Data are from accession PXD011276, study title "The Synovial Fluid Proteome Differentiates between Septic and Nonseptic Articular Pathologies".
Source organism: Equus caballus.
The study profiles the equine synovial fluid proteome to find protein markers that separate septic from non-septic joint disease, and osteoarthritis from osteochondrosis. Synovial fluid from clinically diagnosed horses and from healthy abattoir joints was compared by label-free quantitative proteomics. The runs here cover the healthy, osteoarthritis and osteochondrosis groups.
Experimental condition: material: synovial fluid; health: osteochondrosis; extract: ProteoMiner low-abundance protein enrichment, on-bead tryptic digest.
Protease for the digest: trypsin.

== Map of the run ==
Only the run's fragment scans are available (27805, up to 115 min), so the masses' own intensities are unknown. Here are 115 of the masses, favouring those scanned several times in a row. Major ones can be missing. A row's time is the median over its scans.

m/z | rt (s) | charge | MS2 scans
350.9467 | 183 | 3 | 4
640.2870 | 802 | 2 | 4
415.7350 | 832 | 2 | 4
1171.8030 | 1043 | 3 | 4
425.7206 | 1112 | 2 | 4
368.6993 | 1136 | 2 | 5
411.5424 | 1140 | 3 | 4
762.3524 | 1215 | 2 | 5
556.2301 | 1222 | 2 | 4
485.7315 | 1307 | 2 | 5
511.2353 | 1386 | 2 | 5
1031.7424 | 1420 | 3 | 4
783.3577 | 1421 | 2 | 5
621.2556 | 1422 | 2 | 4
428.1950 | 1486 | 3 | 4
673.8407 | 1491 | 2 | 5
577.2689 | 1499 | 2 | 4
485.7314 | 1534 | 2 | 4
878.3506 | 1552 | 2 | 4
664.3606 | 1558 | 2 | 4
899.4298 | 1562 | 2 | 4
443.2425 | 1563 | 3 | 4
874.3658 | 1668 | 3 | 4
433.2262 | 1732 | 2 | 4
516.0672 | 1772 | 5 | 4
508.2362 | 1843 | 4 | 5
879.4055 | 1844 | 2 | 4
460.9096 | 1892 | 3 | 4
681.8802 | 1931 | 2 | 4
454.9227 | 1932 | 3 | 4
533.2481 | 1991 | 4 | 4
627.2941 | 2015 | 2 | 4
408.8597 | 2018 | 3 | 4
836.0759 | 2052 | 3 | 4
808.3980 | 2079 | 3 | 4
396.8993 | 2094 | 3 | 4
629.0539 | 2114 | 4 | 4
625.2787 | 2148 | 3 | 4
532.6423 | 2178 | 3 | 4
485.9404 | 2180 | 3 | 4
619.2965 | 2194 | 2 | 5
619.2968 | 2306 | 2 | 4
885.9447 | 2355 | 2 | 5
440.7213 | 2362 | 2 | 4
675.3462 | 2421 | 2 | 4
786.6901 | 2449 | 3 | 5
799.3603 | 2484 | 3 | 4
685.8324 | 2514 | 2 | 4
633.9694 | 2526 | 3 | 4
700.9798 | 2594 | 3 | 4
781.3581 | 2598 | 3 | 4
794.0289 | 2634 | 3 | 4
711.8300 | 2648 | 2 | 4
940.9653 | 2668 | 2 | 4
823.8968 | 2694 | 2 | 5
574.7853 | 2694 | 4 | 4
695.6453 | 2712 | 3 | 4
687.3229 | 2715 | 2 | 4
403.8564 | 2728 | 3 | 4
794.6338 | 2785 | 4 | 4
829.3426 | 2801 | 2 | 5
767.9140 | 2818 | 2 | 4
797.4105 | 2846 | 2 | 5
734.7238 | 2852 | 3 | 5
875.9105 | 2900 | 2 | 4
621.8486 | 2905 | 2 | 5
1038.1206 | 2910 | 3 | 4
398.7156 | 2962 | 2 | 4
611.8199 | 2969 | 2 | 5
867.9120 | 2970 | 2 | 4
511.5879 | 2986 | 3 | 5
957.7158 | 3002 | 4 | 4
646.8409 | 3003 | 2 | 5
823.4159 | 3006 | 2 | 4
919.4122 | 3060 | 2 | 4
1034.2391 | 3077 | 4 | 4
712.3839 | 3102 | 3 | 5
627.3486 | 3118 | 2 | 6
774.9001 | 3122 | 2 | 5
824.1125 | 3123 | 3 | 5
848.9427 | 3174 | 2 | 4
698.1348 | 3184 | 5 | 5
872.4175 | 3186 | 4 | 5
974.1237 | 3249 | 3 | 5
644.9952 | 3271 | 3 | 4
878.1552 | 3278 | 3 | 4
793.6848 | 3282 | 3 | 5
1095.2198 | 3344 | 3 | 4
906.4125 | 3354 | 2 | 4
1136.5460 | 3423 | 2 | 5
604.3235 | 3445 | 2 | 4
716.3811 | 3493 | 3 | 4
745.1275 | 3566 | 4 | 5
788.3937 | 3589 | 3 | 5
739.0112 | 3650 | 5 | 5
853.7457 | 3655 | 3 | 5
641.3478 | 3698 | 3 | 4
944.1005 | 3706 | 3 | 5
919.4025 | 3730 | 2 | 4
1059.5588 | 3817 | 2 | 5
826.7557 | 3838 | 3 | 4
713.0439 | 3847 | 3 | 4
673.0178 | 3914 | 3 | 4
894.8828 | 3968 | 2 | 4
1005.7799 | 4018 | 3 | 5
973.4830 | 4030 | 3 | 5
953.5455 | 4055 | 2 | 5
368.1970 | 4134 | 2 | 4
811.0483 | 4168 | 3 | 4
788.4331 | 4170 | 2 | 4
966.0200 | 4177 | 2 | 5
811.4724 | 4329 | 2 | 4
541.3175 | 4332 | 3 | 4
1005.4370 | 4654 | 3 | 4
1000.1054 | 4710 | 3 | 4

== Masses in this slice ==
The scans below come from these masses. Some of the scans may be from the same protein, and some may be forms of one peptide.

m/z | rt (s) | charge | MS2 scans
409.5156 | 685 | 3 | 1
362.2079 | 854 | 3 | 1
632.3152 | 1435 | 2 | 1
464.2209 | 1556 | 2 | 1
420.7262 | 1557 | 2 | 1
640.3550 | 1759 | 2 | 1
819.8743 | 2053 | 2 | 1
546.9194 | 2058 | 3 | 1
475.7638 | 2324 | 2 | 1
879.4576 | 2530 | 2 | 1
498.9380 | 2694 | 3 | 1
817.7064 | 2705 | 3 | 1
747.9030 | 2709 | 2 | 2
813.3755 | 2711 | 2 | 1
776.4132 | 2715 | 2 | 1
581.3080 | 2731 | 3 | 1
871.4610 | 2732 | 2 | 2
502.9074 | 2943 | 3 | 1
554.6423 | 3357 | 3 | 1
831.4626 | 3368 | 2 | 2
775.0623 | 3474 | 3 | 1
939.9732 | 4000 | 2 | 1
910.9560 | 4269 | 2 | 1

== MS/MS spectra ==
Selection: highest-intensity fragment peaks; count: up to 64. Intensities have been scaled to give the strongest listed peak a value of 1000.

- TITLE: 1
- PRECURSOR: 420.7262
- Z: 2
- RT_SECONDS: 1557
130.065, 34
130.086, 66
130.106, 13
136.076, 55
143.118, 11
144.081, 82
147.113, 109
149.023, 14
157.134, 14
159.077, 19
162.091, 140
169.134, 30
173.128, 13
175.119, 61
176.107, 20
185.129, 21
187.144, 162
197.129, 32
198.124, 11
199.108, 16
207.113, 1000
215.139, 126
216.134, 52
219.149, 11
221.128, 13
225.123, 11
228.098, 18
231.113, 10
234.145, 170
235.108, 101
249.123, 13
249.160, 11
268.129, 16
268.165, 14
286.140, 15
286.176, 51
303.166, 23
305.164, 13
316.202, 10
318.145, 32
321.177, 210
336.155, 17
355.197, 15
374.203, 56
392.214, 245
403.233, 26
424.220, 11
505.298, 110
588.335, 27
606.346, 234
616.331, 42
What it could be:
1. SFTLASSK, probability 99%
Peak identities: 130.086 = y1-NH3 | 147.113 = y1 | 157.134 = internal LA-CO | 159.077 = internal AS | 185.129 = internal LA | 187.144 = internal TL-CO | 197.129 = internal TL-H2O | 207.113 = a2 | 215.139 = internal TL | 216.134 = y2-H2O | 221.128 = internal FT-CO | 231.113 = internal FT-H2O | 234.145 = y2 | 235.108 = b2 | 249.123 = internal FT | 268.165 = internal TLA-H2O | 286.176 = internal TLA | 303.166 = y3-H2O | 318.145 = b3-H2O | 321.177 = y3 | 336.155 = b3 | 374.203 = y4-H2O | 392.214 = y4 | 505.298 = y5 | 588.335 = y6-H2O | 606.346 = y6

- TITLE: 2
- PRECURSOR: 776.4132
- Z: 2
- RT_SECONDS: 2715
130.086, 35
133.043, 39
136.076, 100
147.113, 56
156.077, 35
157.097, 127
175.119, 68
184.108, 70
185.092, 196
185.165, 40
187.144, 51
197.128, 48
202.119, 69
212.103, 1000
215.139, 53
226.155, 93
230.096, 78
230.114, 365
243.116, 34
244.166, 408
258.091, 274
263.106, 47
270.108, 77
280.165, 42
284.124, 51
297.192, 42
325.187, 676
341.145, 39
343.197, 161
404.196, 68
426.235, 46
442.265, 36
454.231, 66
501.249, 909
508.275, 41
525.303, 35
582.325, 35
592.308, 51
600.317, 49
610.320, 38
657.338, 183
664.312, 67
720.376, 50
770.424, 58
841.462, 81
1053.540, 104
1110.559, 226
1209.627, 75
What it could be:
1. (+57.02)-ATLVGPDALGVPC(+57.02)PK, probability 75%
Peak identities: 130.086 = y1-NH3 | 133.043 = Imm-C(cam) | 147.113 = y1 | 157.097 = internal VG | 187.144 = internal TL-CO | 197.128 = internal VP | 202.119 = a2 | 212.103 = b2-H2O | 215.139 = internal TL | 226.155 = y2-H2O | 230.096 = internal PC(+57.02)-CO | 230.114 = b2 | 244.166 = y2 | 258.091 = internal PC(+57.02) | 270.108 = internal GPD | 284.124 = internal PDA | 325.187 = b3-H2O | 341.145 = internal GPDA | 343.197 = b3 | 404.196 = y3 | 442.265 = b4 | 454.231 = internal PDALG | 501.249 = y4 | 600.317 = y5 | 657.338 = y6 | 770.424 = y7 | 841.462 = y8 | 1053.540 = y10 | 1110.559 = y11 | 1209.627 = y12

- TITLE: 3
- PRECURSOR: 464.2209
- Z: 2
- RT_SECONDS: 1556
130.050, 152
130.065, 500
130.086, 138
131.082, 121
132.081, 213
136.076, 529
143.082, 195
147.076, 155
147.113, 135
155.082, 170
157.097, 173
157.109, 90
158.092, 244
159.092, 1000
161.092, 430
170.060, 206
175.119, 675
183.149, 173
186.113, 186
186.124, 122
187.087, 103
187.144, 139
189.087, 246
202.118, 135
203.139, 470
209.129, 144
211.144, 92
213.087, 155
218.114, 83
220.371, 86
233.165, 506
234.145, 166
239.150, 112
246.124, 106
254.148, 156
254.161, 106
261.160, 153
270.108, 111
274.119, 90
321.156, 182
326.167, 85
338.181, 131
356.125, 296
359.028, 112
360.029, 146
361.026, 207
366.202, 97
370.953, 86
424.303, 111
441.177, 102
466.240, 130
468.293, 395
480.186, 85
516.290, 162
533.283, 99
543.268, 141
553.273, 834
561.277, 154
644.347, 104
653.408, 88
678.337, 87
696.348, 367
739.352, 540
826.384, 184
What it could be:
1. TSWSQYR, probability 99%
Peak identities: 136.076 = Imm-Y | 157.109 = y1-H2O | 158.092 = y1-NH3 | 159.092 = Imm-W | 161.092 = a2 | 175.119 = y1 | 189.087 = b2 | 321.156 = y2-NH3 | 338.181 = y2 | 466.240 = y3 | 553.273 = y4 | 739.352 = y5 | 826.384 = y6

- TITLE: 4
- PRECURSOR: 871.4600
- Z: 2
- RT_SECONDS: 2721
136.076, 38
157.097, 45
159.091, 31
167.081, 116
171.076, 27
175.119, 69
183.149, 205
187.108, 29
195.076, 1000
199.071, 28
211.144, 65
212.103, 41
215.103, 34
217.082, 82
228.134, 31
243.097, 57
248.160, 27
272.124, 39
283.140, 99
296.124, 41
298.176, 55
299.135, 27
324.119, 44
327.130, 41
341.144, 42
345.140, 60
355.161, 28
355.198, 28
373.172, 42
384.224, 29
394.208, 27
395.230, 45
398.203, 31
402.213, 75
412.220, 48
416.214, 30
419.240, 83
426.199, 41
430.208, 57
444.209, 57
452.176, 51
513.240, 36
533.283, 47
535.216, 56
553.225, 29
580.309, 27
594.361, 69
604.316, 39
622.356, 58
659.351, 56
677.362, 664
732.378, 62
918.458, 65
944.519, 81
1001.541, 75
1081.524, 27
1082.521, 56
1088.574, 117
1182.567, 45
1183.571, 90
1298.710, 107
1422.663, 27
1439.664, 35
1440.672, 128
What it could be:
1. TDVGAPISGPGIPGQFTK, probability 99%
Peak identities: 199.071 = b2-H2O | 212.103 = internal GPG | 217.082 = b2 | 228.134 = internal VGA | 248.160 = y2 | 272.124 = internal DVG | 283.140 = internal PGQ | 298.176 = internal PIS | 299.135 = internal SGPG | 355.161 = b4-H2O | 355.198 = internal PISG | 373.172 = b4 | 395.230 = y3 | 416.214 = a5 | 426.199 = b5-H2O | 430.208 = internal PGQF | 444.209 = b5 | 580.309 = y5 | 659.351 = y6-H2O | 677.362 = y6 | 944.519 = y9 | 1001.541 = y10 | 1088.574 = y11 | 1298.710 = y13

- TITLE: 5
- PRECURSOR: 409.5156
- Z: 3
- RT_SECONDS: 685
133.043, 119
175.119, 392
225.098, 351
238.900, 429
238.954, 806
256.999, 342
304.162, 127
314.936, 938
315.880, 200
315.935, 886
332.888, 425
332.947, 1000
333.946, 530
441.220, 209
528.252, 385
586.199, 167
What it could be:
1. HSNSC(+57.02)LSHER, probability 99%
Peak identities: 133.043 = Imm-C(cam) | 175.119 = y1 | 225.098 = b2 | 304.162 = y2 | 441.220 = y3 | 528.252 = y4 | 586.199 = b5

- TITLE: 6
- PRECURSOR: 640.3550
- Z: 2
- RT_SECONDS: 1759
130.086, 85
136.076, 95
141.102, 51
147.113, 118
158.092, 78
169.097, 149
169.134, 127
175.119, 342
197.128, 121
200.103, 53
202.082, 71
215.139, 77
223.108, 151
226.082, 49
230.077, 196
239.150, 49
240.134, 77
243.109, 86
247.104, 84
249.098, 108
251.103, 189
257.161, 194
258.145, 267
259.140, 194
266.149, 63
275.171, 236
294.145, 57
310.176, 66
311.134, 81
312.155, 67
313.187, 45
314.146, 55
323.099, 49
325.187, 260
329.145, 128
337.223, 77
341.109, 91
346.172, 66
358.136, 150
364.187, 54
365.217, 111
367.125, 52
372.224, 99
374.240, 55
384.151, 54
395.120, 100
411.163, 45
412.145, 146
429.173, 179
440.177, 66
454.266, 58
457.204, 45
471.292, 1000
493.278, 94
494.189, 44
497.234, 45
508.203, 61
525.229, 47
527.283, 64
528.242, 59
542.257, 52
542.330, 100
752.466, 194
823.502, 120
What it could be:
1. VN(+0.98)NQALPAPVQK, probability 80%
2. VNN(+0.98)QALPAPVQK, probability 15%
Localization is not certain.
Peak identities, assuming the first: 130.086 = y1-NH3 | 147.113 = y1 | 257.161 = y2-H2O | 258.145 = y2-NH3 | 266.149 = internal PAP | 275.171 = y2 | 311.134 = b3-H2O | 313.187 = internal QAL | 314.146 = internal NQA | 325.187 = internal PVQ | 329.145 = b3 | 358.136 = internal N(+0.98)NQ | 365.217 = internal PAPV | 374.240 = y3 | 429.173 = internal N(+0.98)NQA | 440.177 = b4-NH3 | 454.266 = y4-NH3 | 457.204 = b4 | 471.292 = y4 | 493.278 = internal PAPVQ | 528.242 = b5 | 542.330 = y5 | 752.466 = y7 | 823.502 = y8

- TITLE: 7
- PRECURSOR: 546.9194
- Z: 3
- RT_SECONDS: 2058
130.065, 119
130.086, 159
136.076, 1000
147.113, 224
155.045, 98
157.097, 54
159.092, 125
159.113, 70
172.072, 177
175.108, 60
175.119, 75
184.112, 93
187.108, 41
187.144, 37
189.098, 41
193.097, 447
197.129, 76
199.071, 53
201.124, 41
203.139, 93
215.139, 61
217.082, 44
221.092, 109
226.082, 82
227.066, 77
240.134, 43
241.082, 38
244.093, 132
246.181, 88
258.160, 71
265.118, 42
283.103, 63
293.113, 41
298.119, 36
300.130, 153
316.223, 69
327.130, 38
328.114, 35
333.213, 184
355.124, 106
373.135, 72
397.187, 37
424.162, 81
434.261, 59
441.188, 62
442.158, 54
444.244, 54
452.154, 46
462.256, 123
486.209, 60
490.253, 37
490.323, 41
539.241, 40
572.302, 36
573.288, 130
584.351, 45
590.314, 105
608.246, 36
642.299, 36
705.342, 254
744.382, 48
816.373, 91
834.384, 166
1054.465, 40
What it could be:
1. GNQWVGYEDQESVK, probability 99%
Peak identities: 130.086 = y1-NH3 | 136.076 = Imm-Y | 147.113 = y1 | 155.045 = b2-NH3 | 157.097 = internal VG | 159.092 = Imm-W | 159.113 = internal SV-CO | 172.072 = b2 | 187.108 = internal SV | 193.097 = internal GY-CO | 199.071 = internal ES-H2O | 217.082 = internal ES | 221.092 = internal GY | 244.093 = internal DQ | 246.181 = y2 | 265.118 = internal YE-CO | 283.103 = b3-NH3 | 293.113 = internal YE | 300.130 = b3 | 333.213 = y3 | 355.124 = internal EDQ-H2O | 373.135 = internal EDQ | 444.244 = y4-H2O | 462.256 = y4 | 486.209 = b4 | 572.302 = y5-H2O | 573.288 = y5-NH3 | 590.314 = y5 | 642.299 = b6 | 705.342 = y6 | 816.373 = y7-H2O | 834.384 = y7 | 1054.465 = y9

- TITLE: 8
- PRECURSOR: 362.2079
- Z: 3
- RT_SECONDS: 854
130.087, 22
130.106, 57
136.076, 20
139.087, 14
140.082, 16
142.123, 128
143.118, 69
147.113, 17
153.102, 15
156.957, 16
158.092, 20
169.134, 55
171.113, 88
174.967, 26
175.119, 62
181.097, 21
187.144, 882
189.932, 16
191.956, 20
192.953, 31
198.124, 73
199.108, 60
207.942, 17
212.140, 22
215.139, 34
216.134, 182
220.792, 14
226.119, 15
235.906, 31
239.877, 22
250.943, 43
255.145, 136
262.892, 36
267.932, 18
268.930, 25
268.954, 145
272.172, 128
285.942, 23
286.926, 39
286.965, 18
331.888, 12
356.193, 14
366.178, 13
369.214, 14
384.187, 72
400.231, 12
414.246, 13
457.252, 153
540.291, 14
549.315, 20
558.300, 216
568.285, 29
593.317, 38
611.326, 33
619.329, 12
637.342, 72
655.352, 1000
What it could be:
1. TISKPTGQPR, probability 99%
Peak identities: 158.092 = y1-NH3 | 171.113 = internal PT-CO | 175.119 = y1 | 181.097 = internal PT-H2O | 187.144 = a2 | 198.124 = internal QP-CO | 199.108 = internal PT | 215.139 = b2 | 216.134 = internal SK | 226.119 = internal QP | 255.145 = y2-NH3 | 272.172 = y2 | 384.187 = internal PTGQ | 400.231 = y3 | 457.252 = y4 | 540.291 = y5-H2O | 558.300 = y5 | 637.342 = y6-H2O | 655.352 = y6

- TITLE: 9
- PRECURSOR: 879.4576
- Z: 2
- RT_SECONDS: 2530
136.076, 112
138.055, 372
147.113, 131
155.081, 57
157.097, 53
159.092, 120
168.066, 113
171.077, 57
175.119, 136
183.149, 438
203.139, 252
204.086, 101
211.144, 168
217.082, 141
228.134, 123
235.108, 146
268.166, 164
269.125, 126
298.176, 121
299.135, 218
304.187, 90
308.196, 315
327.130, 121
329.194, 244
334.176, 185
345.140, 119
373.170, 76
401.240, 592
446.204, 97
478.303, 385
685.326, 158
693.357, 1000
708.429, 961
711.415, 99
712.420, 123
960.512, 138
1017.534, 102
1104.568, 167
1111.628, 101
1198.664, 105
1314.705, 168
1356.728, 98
What it could be:
1. TDVGAPISGPGIP(+15.99)GQFTK, probability 35%
Peak identities: 147.113 = y1 | 217.082 = b2 | 228.134 = internal VGA | 268.166 = internal PGI | 298.176 = internal PIS | 299.135 = internal P(+15.99)GQ | 373.170 = b4 | 446.204 = internal P(+15.99)GQF | 693.357 = y6 | 960.512 = y9 | 1017.534 = y10 | 1104.568 = y11 | 1314.705 = y13

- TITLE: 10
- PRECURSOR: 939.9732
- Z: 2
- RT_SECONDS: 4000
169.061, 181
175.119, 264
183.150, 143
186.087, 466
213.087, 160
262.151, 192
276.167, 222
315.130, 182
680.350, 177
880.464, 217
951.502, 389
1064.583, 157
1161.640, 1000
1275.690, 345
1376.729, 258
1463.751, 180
What it could be:
1. GQETSTNPIASIFAWTR, probability 99%
Peak identities: 169.061 = b2-NH3 | 175.119 = y1 | 186.087 = b2 | 276.167 = y2 | 315.130 = b3 | 680.350 = y5 | 880.464 = y7 | 951.502 = y8 | 1064.583 = y9 | 1161.640 = y10 | 1275.690 = y11 | 1376.729 = y12 | 1463.751 = y13

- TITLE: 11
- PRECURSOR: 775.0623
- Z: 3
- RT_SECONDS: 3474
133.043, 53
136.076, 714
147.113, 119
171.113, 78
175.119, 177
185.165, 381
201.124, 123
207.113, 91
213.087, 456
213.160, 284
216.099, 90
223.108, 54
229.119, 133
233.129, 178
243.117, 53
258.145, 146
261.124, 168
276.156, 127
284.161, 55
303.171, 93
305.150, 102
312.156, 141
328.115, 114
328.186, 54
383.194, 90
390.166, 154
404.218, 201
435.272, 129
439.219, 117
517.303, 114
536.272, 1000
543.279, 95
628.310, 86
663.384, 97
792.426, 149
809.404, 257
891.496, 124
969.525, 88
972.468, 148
What it could be:
1. LVVDLTNVDPDVAYSSVPYEK, probability 90%
Peak identities: 136.076 = Imm-Y | 147.113 = y1 | 171.113 = internal VA | 185.165 = a2 | 213.087 = internal DP | 213.160 = b2 | 216.099 = internal TN | 233.129 = internal PY-CO | 258.145 = y2-H2O | 261.124 = internal PY | 276.156 = y2 | 284.161 = internal SVP | 312.156 = internal VDP | 328.115 = internal DPD | 383.194 = internal PDVA | 390.166 = internal PYE | 439.219 = y3 | 536.272 = y4 | 809.404 = y7 | 969.525 = b9 | 972.468 = y8
Looks chimeric with: EVVNSEDGSDC(+57.02)GDAVELDLFR, 3+, precursor 776.01. Ions: 175.119 = y1 | 229.119 = b2 | 328.186 = b3 | 435.272 = y3 | 663.384 = y5 | 792.426 = y6 | 891.496 = y7

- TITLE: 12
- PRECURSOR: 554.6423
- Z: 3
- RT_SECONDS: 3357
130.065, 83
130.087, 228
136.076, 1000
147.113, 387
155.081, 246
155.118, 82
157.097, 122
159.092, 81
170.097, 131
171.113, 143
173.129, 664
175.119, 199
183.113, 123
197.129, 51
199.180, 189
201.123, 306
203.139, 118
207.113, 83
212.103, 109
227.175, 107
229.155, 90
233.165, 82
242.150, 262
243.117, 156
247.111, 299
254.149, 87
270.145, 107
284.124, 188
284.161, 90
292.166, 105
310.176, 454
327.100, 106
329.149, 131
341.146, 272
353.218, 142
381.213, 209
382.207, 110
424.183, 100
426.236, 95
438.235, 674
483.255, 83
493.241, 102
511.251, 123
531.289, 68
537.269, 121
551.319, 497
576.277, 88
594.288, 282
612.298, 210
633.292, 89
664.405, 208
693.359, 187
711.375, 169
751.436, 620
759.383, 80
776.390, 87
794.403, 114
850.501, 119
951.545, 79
What it could be:
1. GPGEGLTVTVSLIGAYK, probability 99%
Peak identities: 130.087 = y1-NH3 | 136.076 = Imm-Y | 147.113 = y1 | 155.081 = b2 | 171.113 = internal GL | 173.129 = internal TV-CO | 183.113 = internal TV-H2O | 199.180 = internal LI-CO | 201.123 = internal TV | 212.103 = b3 | 227.175 = internal LI | 242.150 = internal IGA | 284.124 = internal PGE | 292.166 = y2-H2O | 310.176 = y2 | 341.146 = b4 | 381.213 = y3 | 438.235 = y4 | 483.255 = a6 | 493.241 = b6-H2O | 511.251 = b6 | 551.319 = y5 | 594.288 = b7-H2O | 612.298 = b7 | 664.405 = y6 | 693.359 = b8-H2O | 751.436 = y7 | 794.403 = b9-H2O | 850.501 = y8 | 951.545 = y9

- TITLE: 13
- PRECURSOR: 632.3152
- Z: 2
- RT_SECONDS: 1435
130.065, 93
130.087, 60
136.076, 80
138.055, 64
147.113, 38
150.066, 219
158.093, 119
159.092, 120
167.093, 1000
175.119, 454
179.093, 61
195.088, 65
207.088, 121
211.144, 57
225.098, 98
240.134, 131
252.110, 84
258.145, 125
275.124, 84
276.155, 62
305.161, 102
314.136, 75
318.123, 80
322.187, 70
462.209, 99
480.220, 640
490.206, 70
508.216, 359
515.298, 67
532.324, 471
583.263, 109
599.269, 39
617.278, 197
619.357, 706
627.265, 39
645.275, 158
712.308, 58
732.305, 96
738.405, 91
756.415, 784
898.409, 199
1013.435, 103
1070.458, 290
What it could be:
1. (-17.03)-QTTGHHSPLFR, probability 99%
Peak identities: 158.093 = y1-NH3 | 167.093 = internal GH-CO | 175.119 = y1 | 195.088 = internal GH | 207.088 = internal HS-H2O | 211.144 = internal PL | 225.098 = internal HS | 275.124 = internal HH | 305.161 = y2-NH3 | 314.136 = b3 | 322.187 = y2 | 480.220 = a5 | 490.206 = b5-H2O | 508.216 = b5 | 515.298 = y4-NH3 | 532.324 = y4 | 617.278 = a6 | 619.357 = y5 | 627.265 = b6-H2O | 645.275 = b6 | 732.305 = b7 | 738.405 = y6-H2O | 756.415 = y6

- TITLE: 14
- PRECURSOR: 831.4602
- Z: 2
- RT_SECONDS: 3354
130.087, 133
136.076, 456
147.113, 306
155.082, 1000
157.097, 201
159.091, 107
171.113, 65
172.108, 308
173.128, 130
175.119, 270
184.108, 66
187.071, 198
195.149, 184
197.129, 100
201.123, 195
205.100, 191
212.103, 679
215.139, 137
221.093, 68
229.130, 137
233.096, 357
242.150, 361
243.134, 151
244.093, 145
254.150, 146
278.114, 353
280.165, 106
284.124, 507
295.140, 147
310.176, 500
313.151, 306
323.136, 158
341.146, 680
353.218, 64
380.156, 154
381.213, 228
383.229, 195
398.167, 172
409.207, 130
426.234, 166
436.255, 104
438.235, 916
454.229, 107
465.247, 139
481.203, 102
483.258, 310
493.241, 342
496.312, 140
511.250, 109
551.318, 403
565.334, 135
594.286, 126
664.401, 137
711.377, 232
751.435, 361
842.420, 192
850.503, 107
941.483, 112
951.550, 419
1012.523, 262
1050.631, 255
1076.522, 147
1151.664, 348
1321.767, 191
Same neutral mass as scan 12, at another charge and at about the same time. Shared peaks include scan 12's y2, y3, y4, y5, y6, y7, y8 and y9.
What it could be:
1. GPGEGLTVTVSLIGAYK, probability 99%
Peak identities: 130.087 = y1-NH3 | 136.076 = Imm-Y | 147.113 = y1 | 155.082 = b2 | 171.113 = internal GL | 173.128 = internal TV-CO | 184.108 = a3 | 187.071 = internal GE | 197.129 = internal LT-H2O | 201.123 = internal TV | 212.103 = b3 | 215.139 = internal LT | 242.150 = internal IGA | 244.093 = internal GEG | 284.124 = internal PGE | 310.176 = y2 | 313.151 = a4 | 323.136 = b4-H2O | 341.146 = b4 | 380.156 = b5-H2O | 381.213 = y3 | 398.167 = b5 | 438.235 = y4 | 454.229 = internal PGEGL | 483.258 = a6 | 493.241 = b6-H2O | 511.250 = b6 | 551.318 = y5 | 594.286 = b7-H2O | 664.401 = y6 | 751.435 = y7 | 850.503 = y8 | 951.550 = y9 | 1151.664 = y11 | 1321.767 = y13

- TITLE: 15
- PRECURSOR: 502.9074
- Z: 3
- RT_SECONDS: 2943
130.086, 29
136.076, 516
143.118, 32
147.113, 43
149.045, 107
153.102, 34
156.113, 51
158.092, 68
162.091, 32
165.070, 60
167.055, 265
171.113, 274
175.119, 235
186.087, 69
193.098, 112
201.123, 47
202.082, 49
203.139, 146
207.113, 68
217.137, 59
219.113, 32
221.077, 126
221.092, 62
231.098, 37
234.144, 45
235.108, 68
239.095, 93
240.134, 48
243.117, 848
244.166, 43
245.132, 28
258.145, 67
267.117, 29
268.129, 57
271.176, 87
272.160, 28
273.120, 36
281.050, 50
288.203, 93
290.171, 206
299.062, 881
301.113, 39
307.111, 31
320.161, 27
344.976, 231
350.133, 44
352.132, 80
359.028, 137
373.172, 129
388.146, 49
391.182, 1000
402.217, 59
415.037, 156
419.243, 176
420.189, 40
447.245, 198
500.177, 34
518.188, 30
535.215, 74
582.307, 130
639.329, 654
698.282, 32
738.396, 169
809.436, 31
What it could be:
1. FSNADYAVGYMLR, probability 99%
Peak identities: 136.076 = Imm-Y | 158.092 = y1-NH3 | 175.119 = y1 | 207.113 = a2 | 235.108 = b2 | 271.176 = y2-NH3 | 273.120 = internal SNA | 288.203 = y2 | 301.113 = internal NAD | 320.161 = internal VGY | 350.133 = internal ADY | 352.132 = internal GYM | 388.146 = internal SNAD | 402.217 = y3-NH3 | 419.243 = y3 | 420.189 = b4 | 518.188 = b5-NH3 | 535.215 = b5 | 582.307 = y4 | 639.329 = y5 | 698.282 = b6 | 738.396 = y6 | 809.436 = y7

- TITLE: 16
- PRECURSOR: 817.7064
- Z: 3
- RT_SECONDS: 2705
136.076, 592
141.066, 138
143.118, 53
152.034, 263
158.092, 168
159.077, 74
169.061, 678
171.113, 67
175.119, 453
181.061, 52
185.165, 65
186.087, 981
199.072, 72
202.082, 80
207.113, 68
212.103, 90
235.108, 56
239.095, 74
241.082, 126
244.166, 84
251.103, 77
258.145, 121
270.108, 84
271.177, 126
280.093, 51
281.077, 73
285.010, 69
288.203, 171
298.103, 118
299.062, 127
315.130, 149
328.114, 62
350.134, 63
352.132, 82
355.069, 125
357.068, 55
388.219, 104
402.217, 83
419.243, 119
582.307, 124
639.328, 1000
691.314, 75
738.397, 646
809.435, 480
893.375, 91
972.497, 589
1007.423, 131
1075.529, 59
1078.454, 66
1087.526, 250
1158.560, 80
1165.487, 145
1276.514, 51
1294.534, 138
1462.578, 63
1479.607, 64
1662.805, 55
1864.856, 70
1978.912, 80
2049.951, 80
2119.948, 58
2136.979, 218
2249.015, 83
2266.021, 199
Compared with scan 15, the neutral mass is about 944.40 Da heavier. Recurring here: that scan's y1, y2, y3, y4, y5, y6 and y7. Shifted by that mass: that scan's b5 to 1479.607 (b14 here).
What it could be:
1. GQESANSDRFSNADYAVGYMLR, probability 99%
Peak identities: 136.076 = Imm-Y | 141.066 = internal SA-H2O | 143.118 = internal AV-CO | 158.092 = a2 | 159.077 = internal SA | 169.061 = b2-NH3 | 171.113 = internal AV | 175.119 = y1 | 186.087 = b2 | 202.082 = internal NS | 207.113 = internal FS-CO | 235.108 = internal FS | 271.177 = y2-NH3 | 288.203 = y2 | 298.103 = b3-NH3 | 315.130 = b3 | 350.134 = internal ADY | 352.132 = internal GYM | 402.217 = y3-NH3 | 419.243 = y3 | 582.307 = y4 | 639.328 = y5 | 738.397 = y6 | 809.435 = y7 | 972.497 = y8 | 1087.526 = y9 | 1158.560 = y10 | 1276.514 = b12-NH3 | 1462.578 = b14-NH3 | 1479.607 = b14 | 1662.805 = y14 | 1864.856 = y16 | 1978.912 = y17 | 2049.951 = y18 | 2119.948 = y19-NH3 | 2136.979 = y19 | 2266.021 = y20

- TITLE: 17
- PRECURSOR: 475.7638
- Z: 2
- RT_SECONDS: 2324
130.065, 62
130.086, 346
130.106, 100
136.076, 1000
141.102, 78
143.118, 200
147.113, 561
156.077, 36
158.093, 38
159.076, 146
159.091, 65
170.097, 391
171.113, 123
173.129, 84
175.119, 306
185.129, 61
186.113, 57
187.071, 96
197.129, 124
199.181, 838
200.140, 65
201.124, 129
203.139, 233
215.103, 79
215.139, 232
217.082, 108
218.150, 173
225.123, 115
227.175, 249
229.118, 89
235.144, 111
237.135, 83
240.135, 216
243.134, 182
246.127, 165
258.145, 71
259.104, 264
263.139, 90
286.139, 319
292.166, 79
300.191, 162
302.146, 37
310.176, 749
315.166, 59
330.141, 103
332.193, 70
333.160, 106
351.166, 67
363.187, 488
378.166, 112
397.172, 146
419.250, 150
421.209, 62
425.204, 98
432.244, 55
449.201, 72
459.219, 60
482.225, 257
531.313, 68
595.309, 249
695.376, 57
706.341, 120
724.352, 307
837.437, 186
What it could be:
1. ILELGDYK, probability 99%
Peak identities: 130.086 = y1-NH3 | 136.076 = Imm-Y | 143.118 = internal LG-CO | 147.113 = y1 | 171.113 = internal LG | 199.181 = a2 | 215.139 = internal LE-CO | 225.123 = internal LE-H2O | 227.175 = b2 | 243.134 = internal LE | 286.139 = internal LGD | 292.166 = y2-H2O | 310.176 = y2 | 425.204 = y3 | 449.201 = internal LGDY | 482.225 = y4 | 595.309 = y5 | 706.341 = y6-H2O | 724.352 = y6 | 837.437 = y7

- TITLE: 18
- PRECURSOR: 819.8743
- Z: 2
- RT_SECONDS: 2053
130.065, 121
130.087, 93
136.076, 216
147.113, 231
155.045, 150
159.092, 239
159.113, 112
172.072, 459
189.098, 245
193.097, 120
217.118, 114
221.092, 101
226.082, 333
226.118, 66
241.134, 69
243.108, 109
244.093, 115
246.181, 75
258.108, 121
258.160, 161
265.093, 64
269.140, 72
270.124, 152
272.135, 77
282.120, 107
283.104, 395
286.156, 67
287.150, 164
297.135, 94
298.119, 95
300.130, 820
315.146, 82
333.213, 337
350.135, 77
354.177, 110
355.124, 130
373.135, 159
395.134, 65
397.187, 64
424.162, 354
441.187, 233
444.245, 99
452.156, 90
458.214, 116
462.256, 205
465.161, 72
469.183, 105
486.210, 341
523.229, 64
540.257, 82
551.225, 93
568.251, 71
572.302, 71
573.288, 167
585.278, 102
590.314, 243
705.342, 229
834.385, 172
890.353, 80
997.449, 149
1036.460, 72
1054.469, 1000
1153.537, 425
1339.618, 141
Same neutral mass as scan 7, in a different charge state and at about the same time. Shared peaks include scan 7's y1, y2, y3, y4, y5, y6, y7 and y9.
What it could be:
1. GNQWVGYEDQESVK, probability 99%
Peak identities: 130.087 = y1-NH3 | 136.076 = Imm-Y | 147.113 = y1 | 155.045 = b2-NH3 | 159.092 = Imm-W | 172.072 = b2 | 193.097 = internal GY-CO | 221.092 = internal GY | 243.108 = internal NQ | 244.093 = internal DQ | 246.181 = y2 | 258.108 = internal QE | 258.160 = internal WV-CO | 272.135 = a3 | 282.120 = b3-H2O | 283.104 = b3-NH3 | 286.156 = internal WV | 287.150 = internal QW-CO | 300.130 = b3 | 315.146 = internal QW | 333.213 = y3 | 350.135 = internal GYE | 355.124 = internal EDQ-H2O | 373.135 = internal EDQ | 444.245 = y4-H2O | 458.214 = a4 | 462.256 = y4 | 465.161 = internal GYED | 469.183 = b4-NH3 | 486.210 = b4 | 568.251 = b5-NH3 | 572.302 = y5-H2O | 573.288 = y5-NH3 | 585.278 = b5 | 590.314 = y5 | 705.342 = y6 | 834.385 = y7 | 997.449 = y8 | 1036.460 = y9-H2O | 1054.469 = y9 | 1153.537 = y10 | 1339.618 = y11

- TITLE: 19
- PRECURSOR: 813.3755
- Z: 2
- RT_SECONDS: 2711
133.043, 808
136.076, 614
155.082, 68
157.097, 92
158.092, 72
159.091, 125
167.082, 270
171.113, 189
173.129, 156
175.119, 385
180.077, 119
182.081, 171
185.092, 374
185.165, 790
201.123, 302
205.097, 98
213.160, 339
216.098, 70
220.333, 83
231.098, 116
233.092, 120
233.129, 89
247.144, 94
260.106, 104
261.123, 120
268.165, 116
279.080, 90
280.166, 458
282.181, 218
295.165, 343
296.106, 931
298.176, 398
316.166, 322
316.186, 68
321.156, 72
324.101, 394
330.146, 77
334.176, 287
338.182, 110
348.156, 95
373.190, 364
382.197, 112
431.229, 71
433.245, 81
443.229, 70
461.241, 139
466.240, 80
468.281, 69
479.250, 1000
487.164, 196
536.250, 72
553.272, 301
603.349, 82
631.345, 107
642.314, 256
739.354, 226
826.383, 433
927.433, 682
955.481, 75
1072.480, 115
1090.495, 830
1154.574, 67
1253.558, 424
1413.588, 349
Against scan 3, the neutral mass is about 698.31 Da heavier. Recurring here: scan 3's y1, y2, y3, y4, y5 and y6.
What it could be:
1. LVC(+57.02)YYTSWSQYR, probability 99%
Peak identities: 133.043 = Imm-C(cam) | 136.076 = Imm-Y | 158.092 = y1-NH3 | 159.091 = Imm-W | 175.119 = y1 | 185.165 = a2 | 213.160 = b2 | 216.098 = internal SQ | 260.106 = internal VC(+57.02) | 296.106 = internal C(+57.02)Y-CO | 321.156 = y2-NH3 | 324.101 = internal C(+57.02)Y | 338.182 = y2 | 373.190 = b3 | 466.240 = y3 | 487.164 = internal C(+57.02)YY | 536.250 = b4 | 553.272 = y4 | 739.354 = y5 | 826.383 = y6 | 927.433 = y7 | 1072.480 = y8-H2O | 1090.495 = y8 | 1253.558 = y9 | 1413.588 = y10

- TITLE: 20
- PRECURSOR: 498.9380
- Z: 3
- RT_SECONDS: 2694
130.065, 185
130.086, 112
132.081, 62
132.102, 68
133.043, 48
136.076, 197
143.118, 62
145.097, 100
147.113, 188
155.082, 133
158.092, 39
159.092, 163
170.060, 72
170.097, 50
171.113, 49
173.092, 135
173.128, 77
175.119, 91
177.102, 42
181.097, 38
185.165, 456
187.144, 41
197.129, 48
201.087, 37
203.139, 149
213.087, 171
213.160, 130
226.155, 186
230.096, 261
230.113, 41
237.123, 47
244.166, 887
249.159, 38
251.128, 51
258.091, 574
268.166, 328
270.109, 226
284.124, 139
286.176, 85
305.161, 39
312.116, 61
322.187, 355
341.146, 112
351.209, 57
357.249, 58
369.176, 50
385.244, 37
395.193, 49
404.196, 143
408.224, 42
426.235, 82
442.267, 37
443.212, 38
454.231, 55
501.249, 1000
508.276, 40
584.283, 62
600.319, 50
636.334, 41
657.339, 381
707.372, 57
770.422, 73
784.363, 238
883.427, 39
What it could be:
1. ATLVGPDALGVPC(+57.02)PK, probability 99%
Peak identities: 130.086 = y1-NH3 | 133.043 = Imm-C(cam) | 143.118 = internal LG-CO | 145.097 = a2 | 147.113 = y1 | 155.082 = b2-H2O | 171.113 = internal LG | 173.092 = b2 | 185.165 = internal LV-CO | 197.129 = internal VP | 213.087 = internal PD | 213.160 = internal LV | 226.155 = y2-H2O | 230.096 = internal PC(+57.02)-CO | 244.166 = y2 | 251.128 = y4++ | 258.091 = internal PC(+57.02) | 268.166 = b3-H2O | 270.109 = internal GPD | 284.124 = internal PDA | 286.176 = b3 | 341.146 = internal GPDA | 357.249 = a4 | 369.176 = internal VGPD | 385.244 = b4 | 404.196 = y3 | 442.267 = b5 | 454.231 = internal PDALG | 501.249 = y4 | 600.319 = y5 | 636.334 = b7-H2O | 657.339 = y6 | 707.372 = b8-H2O | 770.422 = y7

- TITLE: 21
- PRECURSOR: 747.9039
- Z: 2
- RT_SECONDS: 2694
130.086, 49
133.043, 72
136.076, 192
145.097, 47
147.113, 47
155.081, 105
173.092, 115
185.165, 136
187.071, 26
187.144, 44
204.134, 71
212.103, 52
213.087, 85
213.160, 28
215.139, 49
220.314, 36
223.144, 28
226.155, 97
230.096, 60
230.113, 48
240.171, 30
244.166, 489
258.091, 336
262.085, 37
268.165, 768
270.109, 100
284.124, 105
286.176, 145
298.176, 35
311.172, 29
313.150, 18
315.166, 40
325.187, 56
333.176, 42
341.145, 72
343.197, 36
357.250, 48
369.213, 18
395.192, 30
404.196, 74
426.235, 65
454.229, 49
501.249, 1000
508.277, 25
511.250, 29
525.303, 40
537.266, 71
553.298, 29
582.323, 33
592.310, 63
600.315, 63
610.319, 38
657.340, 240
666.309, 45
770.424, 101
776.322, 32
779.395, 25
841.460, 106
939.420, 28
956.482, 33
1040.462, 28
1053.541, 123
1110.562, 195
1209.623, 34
Same neutral mass as scan 20, in a different charge state and at about the same time. The peaks in common include that scan's b3, y1, y2, y3, y4, y5, y6 and y7.
What it could be:
1. ATLVGPDALGVPC(+57.02)PK, probability 99%
Peak identities: 130.086 = y1-NH3 | 133.043 = Imm-C(cam) | 145.097 = a2 | 147.113 = y1 | 155.081 = b2-H2O | 173.092 = b2 | 185.165 = internal LV-CO | 187.071 = internal DA | 187.144 = internal TL-CO | 213.087 = internal PD | 213.160 = internal LV | 215.139 = internal TL | 226.155 = y2-H2O | 230.096 = internal PC(+57.02)-CO | 244.166 = y2 | 258.091 = internal PC(+57.02) | 268.165 = b3-H2O | 270.109 = internal GPD | 284.124 = internal PDA | 286.176 = b3 | 341.145 = internal GPDA | 404.196 = y3 | 454.229 = internal PDALG | 501.249 = y4 | 553.298 = internal PDALGV | 600.315 = y5 | 657.340 = y6 | 770.424 = y7 | 841.460 = y8 | 956.482 = y9 | 1053.541 = y10 | 1110.562 = y11 | 1209.623 = y12

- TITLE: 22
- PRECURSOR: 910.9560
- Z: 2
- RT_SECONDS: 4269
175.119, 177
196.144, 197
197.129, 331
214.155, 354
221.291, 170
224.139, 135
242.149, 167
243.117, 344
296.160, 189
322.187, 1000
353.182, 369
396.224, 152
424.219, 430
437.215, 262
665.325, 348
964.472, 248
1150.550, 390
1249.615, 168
What it could be:
1. QLAGAMVWALDLDDFR, probability 99%
Peak identities: 175.119 = y1 | 214.155 = a2 | 224.139 = b2-H2O | 242.149 = b2 | 296.160 = b3-NH3 | 322.187 = y2 | 353.182 = b4-NH3 | 424.219 = b5-NH3 | 437.215 = y3 | 665.325 = y5 | 964.472 = y8 | 1150.550 = y9 | 1249.615 = y10

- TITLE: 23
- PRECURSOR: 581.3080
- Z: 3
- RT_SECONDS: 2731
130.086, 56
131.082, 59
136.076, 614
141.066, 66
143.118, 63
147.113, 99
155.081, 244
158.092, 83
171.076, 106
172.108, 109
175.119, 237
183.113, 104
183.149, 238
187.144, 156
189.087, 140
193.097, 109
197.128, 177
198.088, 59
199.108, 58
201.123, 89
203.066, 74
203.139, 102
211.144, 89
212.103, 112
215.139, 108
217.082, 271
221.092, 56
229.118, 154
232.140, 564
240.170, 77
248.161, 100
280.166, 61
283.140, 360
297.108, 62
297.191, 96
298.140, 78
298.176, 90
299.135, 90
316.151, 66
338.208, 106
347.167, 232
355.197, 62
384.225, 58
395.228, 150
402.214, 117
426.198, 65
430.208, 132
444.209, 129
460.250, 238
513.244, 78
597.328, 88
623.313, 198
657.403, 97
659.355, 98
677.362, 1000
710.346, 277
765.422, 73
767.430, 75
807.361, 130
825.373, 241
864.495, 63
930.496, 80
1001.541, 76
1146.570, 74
The same neutral mass as scan 4, in a different charge state and at about the same time. Recurring here: scan 4's b2, b5, y2, y3, y6 and y10.
What it could be:
1. TDVGAPISGPGIPGQFTK, probability 90%
Peak identities: 130.086 = y1-NH3 | 147.113 = y1 | 189.087 = a2 | 212.103 = internal GPG | 217.082 = b2 | 248.161 = y2 | 280.166 = internal PIS-H2O | 283.140 = internal PGQ | 298.140 = b3-H2O | 298.176 = internal PIS | 299.135 = internal SGPG | 316.151 = b3 | 355.197 = internal PISG | 395.228 = y3 | 426.198 = b5-H2O | 430.208 = internal PGQF | 444.209 = b5 | 659.355 = y6-H2O | 677.362 = y6 | 1001.541 = y10

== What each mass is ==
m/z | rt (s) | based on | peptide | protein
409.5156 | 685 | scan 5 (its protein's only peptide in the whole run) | HSNSC(+57.02)LSHER | DEFA7 (rests on one peptide)
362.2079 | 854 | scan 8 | TISKPTGQPR | IGHM
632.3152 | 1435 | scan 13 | (-17.03)-QTTGHHSPLFR | CHI3L1
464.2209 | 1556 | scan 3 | TSWSQYR | CHI3L1
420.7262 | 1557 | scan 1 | SFTLASSK | CHI3L1
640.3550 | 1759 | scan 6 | VN(+0.98)NQALPAPVQK (site uncertain) | a variant or close relative of IGHM
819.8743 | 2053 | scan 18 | GNQWVGYEDQESVK | CHI3L1
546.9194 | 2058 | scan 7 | GNQWVGYEDQESVK | CHI3L1
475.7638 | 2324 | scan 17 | ILELGDYK | CDH1
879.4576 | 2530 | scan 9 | TDVGAPISGPGIP(+15.99)GQFTK (only a guess) | CHI3L1, if the peptide is right
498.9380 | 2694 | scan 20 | ATLVGPDALGVPC(+57.02)PK | PCOLCE
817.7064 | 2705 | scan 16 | GQESANSDRFSNADYAVGYMLR | CHI3L1
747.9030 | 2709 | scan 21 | ATLVGPDALGVPC(+57.02)PK | PCOLCE
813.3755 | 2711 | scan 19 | LVC(+57.02)YYTSWSQYR | CHI3L1
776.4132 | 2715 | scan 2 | (+57.02)-ATLVGPDALGVPC(+57.02)PK (uncertain) | PCOLCE, if the peptide is right
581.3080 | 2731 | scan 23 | TDVGAPISGPGIPGQFTK | CHI3L1
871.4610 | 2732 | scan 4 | TDVGAPISGPGIPGQFTK | CHI3L1
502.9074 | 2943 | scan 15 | FSNADYAVGYMLR | CHI3L1
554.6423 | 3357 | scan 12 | GPGEGLTVTVSLIGAYK | PCOLCE
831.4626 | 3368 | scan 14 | GPGEGLTVTVSLIGAYK | PCOLCE
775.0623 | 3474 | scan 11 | LVVDLTNVDPDVAYSSVPYEK | LTA4H
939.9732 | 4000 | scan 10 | GQETSTNPIASIFAWTR | IDH1
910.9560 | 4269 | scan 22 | QLAGAMVWALDLDDFR | CHI3L1

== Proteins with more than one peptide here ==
- Scans 1, 3, 4, 7, 13, 15, 16, 18, 19, 22 and 23: 9 peptides of Chitinase-3-like protein 1 (CHI3L1, A0A3Q2LG11). These scans cover residues 28-39, 218-250, 268-293, 326-339 and 349-364 of its 387 residues. Scan 9 may belong here too.
- Scans 6 and 8: 2 peptides of Immunoglobulin heavy constant mu (IGHM, A0A5F5PLA4) or of its close relatives.
- Scans 12, 14, 20 and 21: 2 peptides of Procollagen C-endopeptidase enhancer (PCOLCE, F6WZ69). These scans cover residues 363-377 and 406-422 of its 495 residues. Scan 2 may belong here too.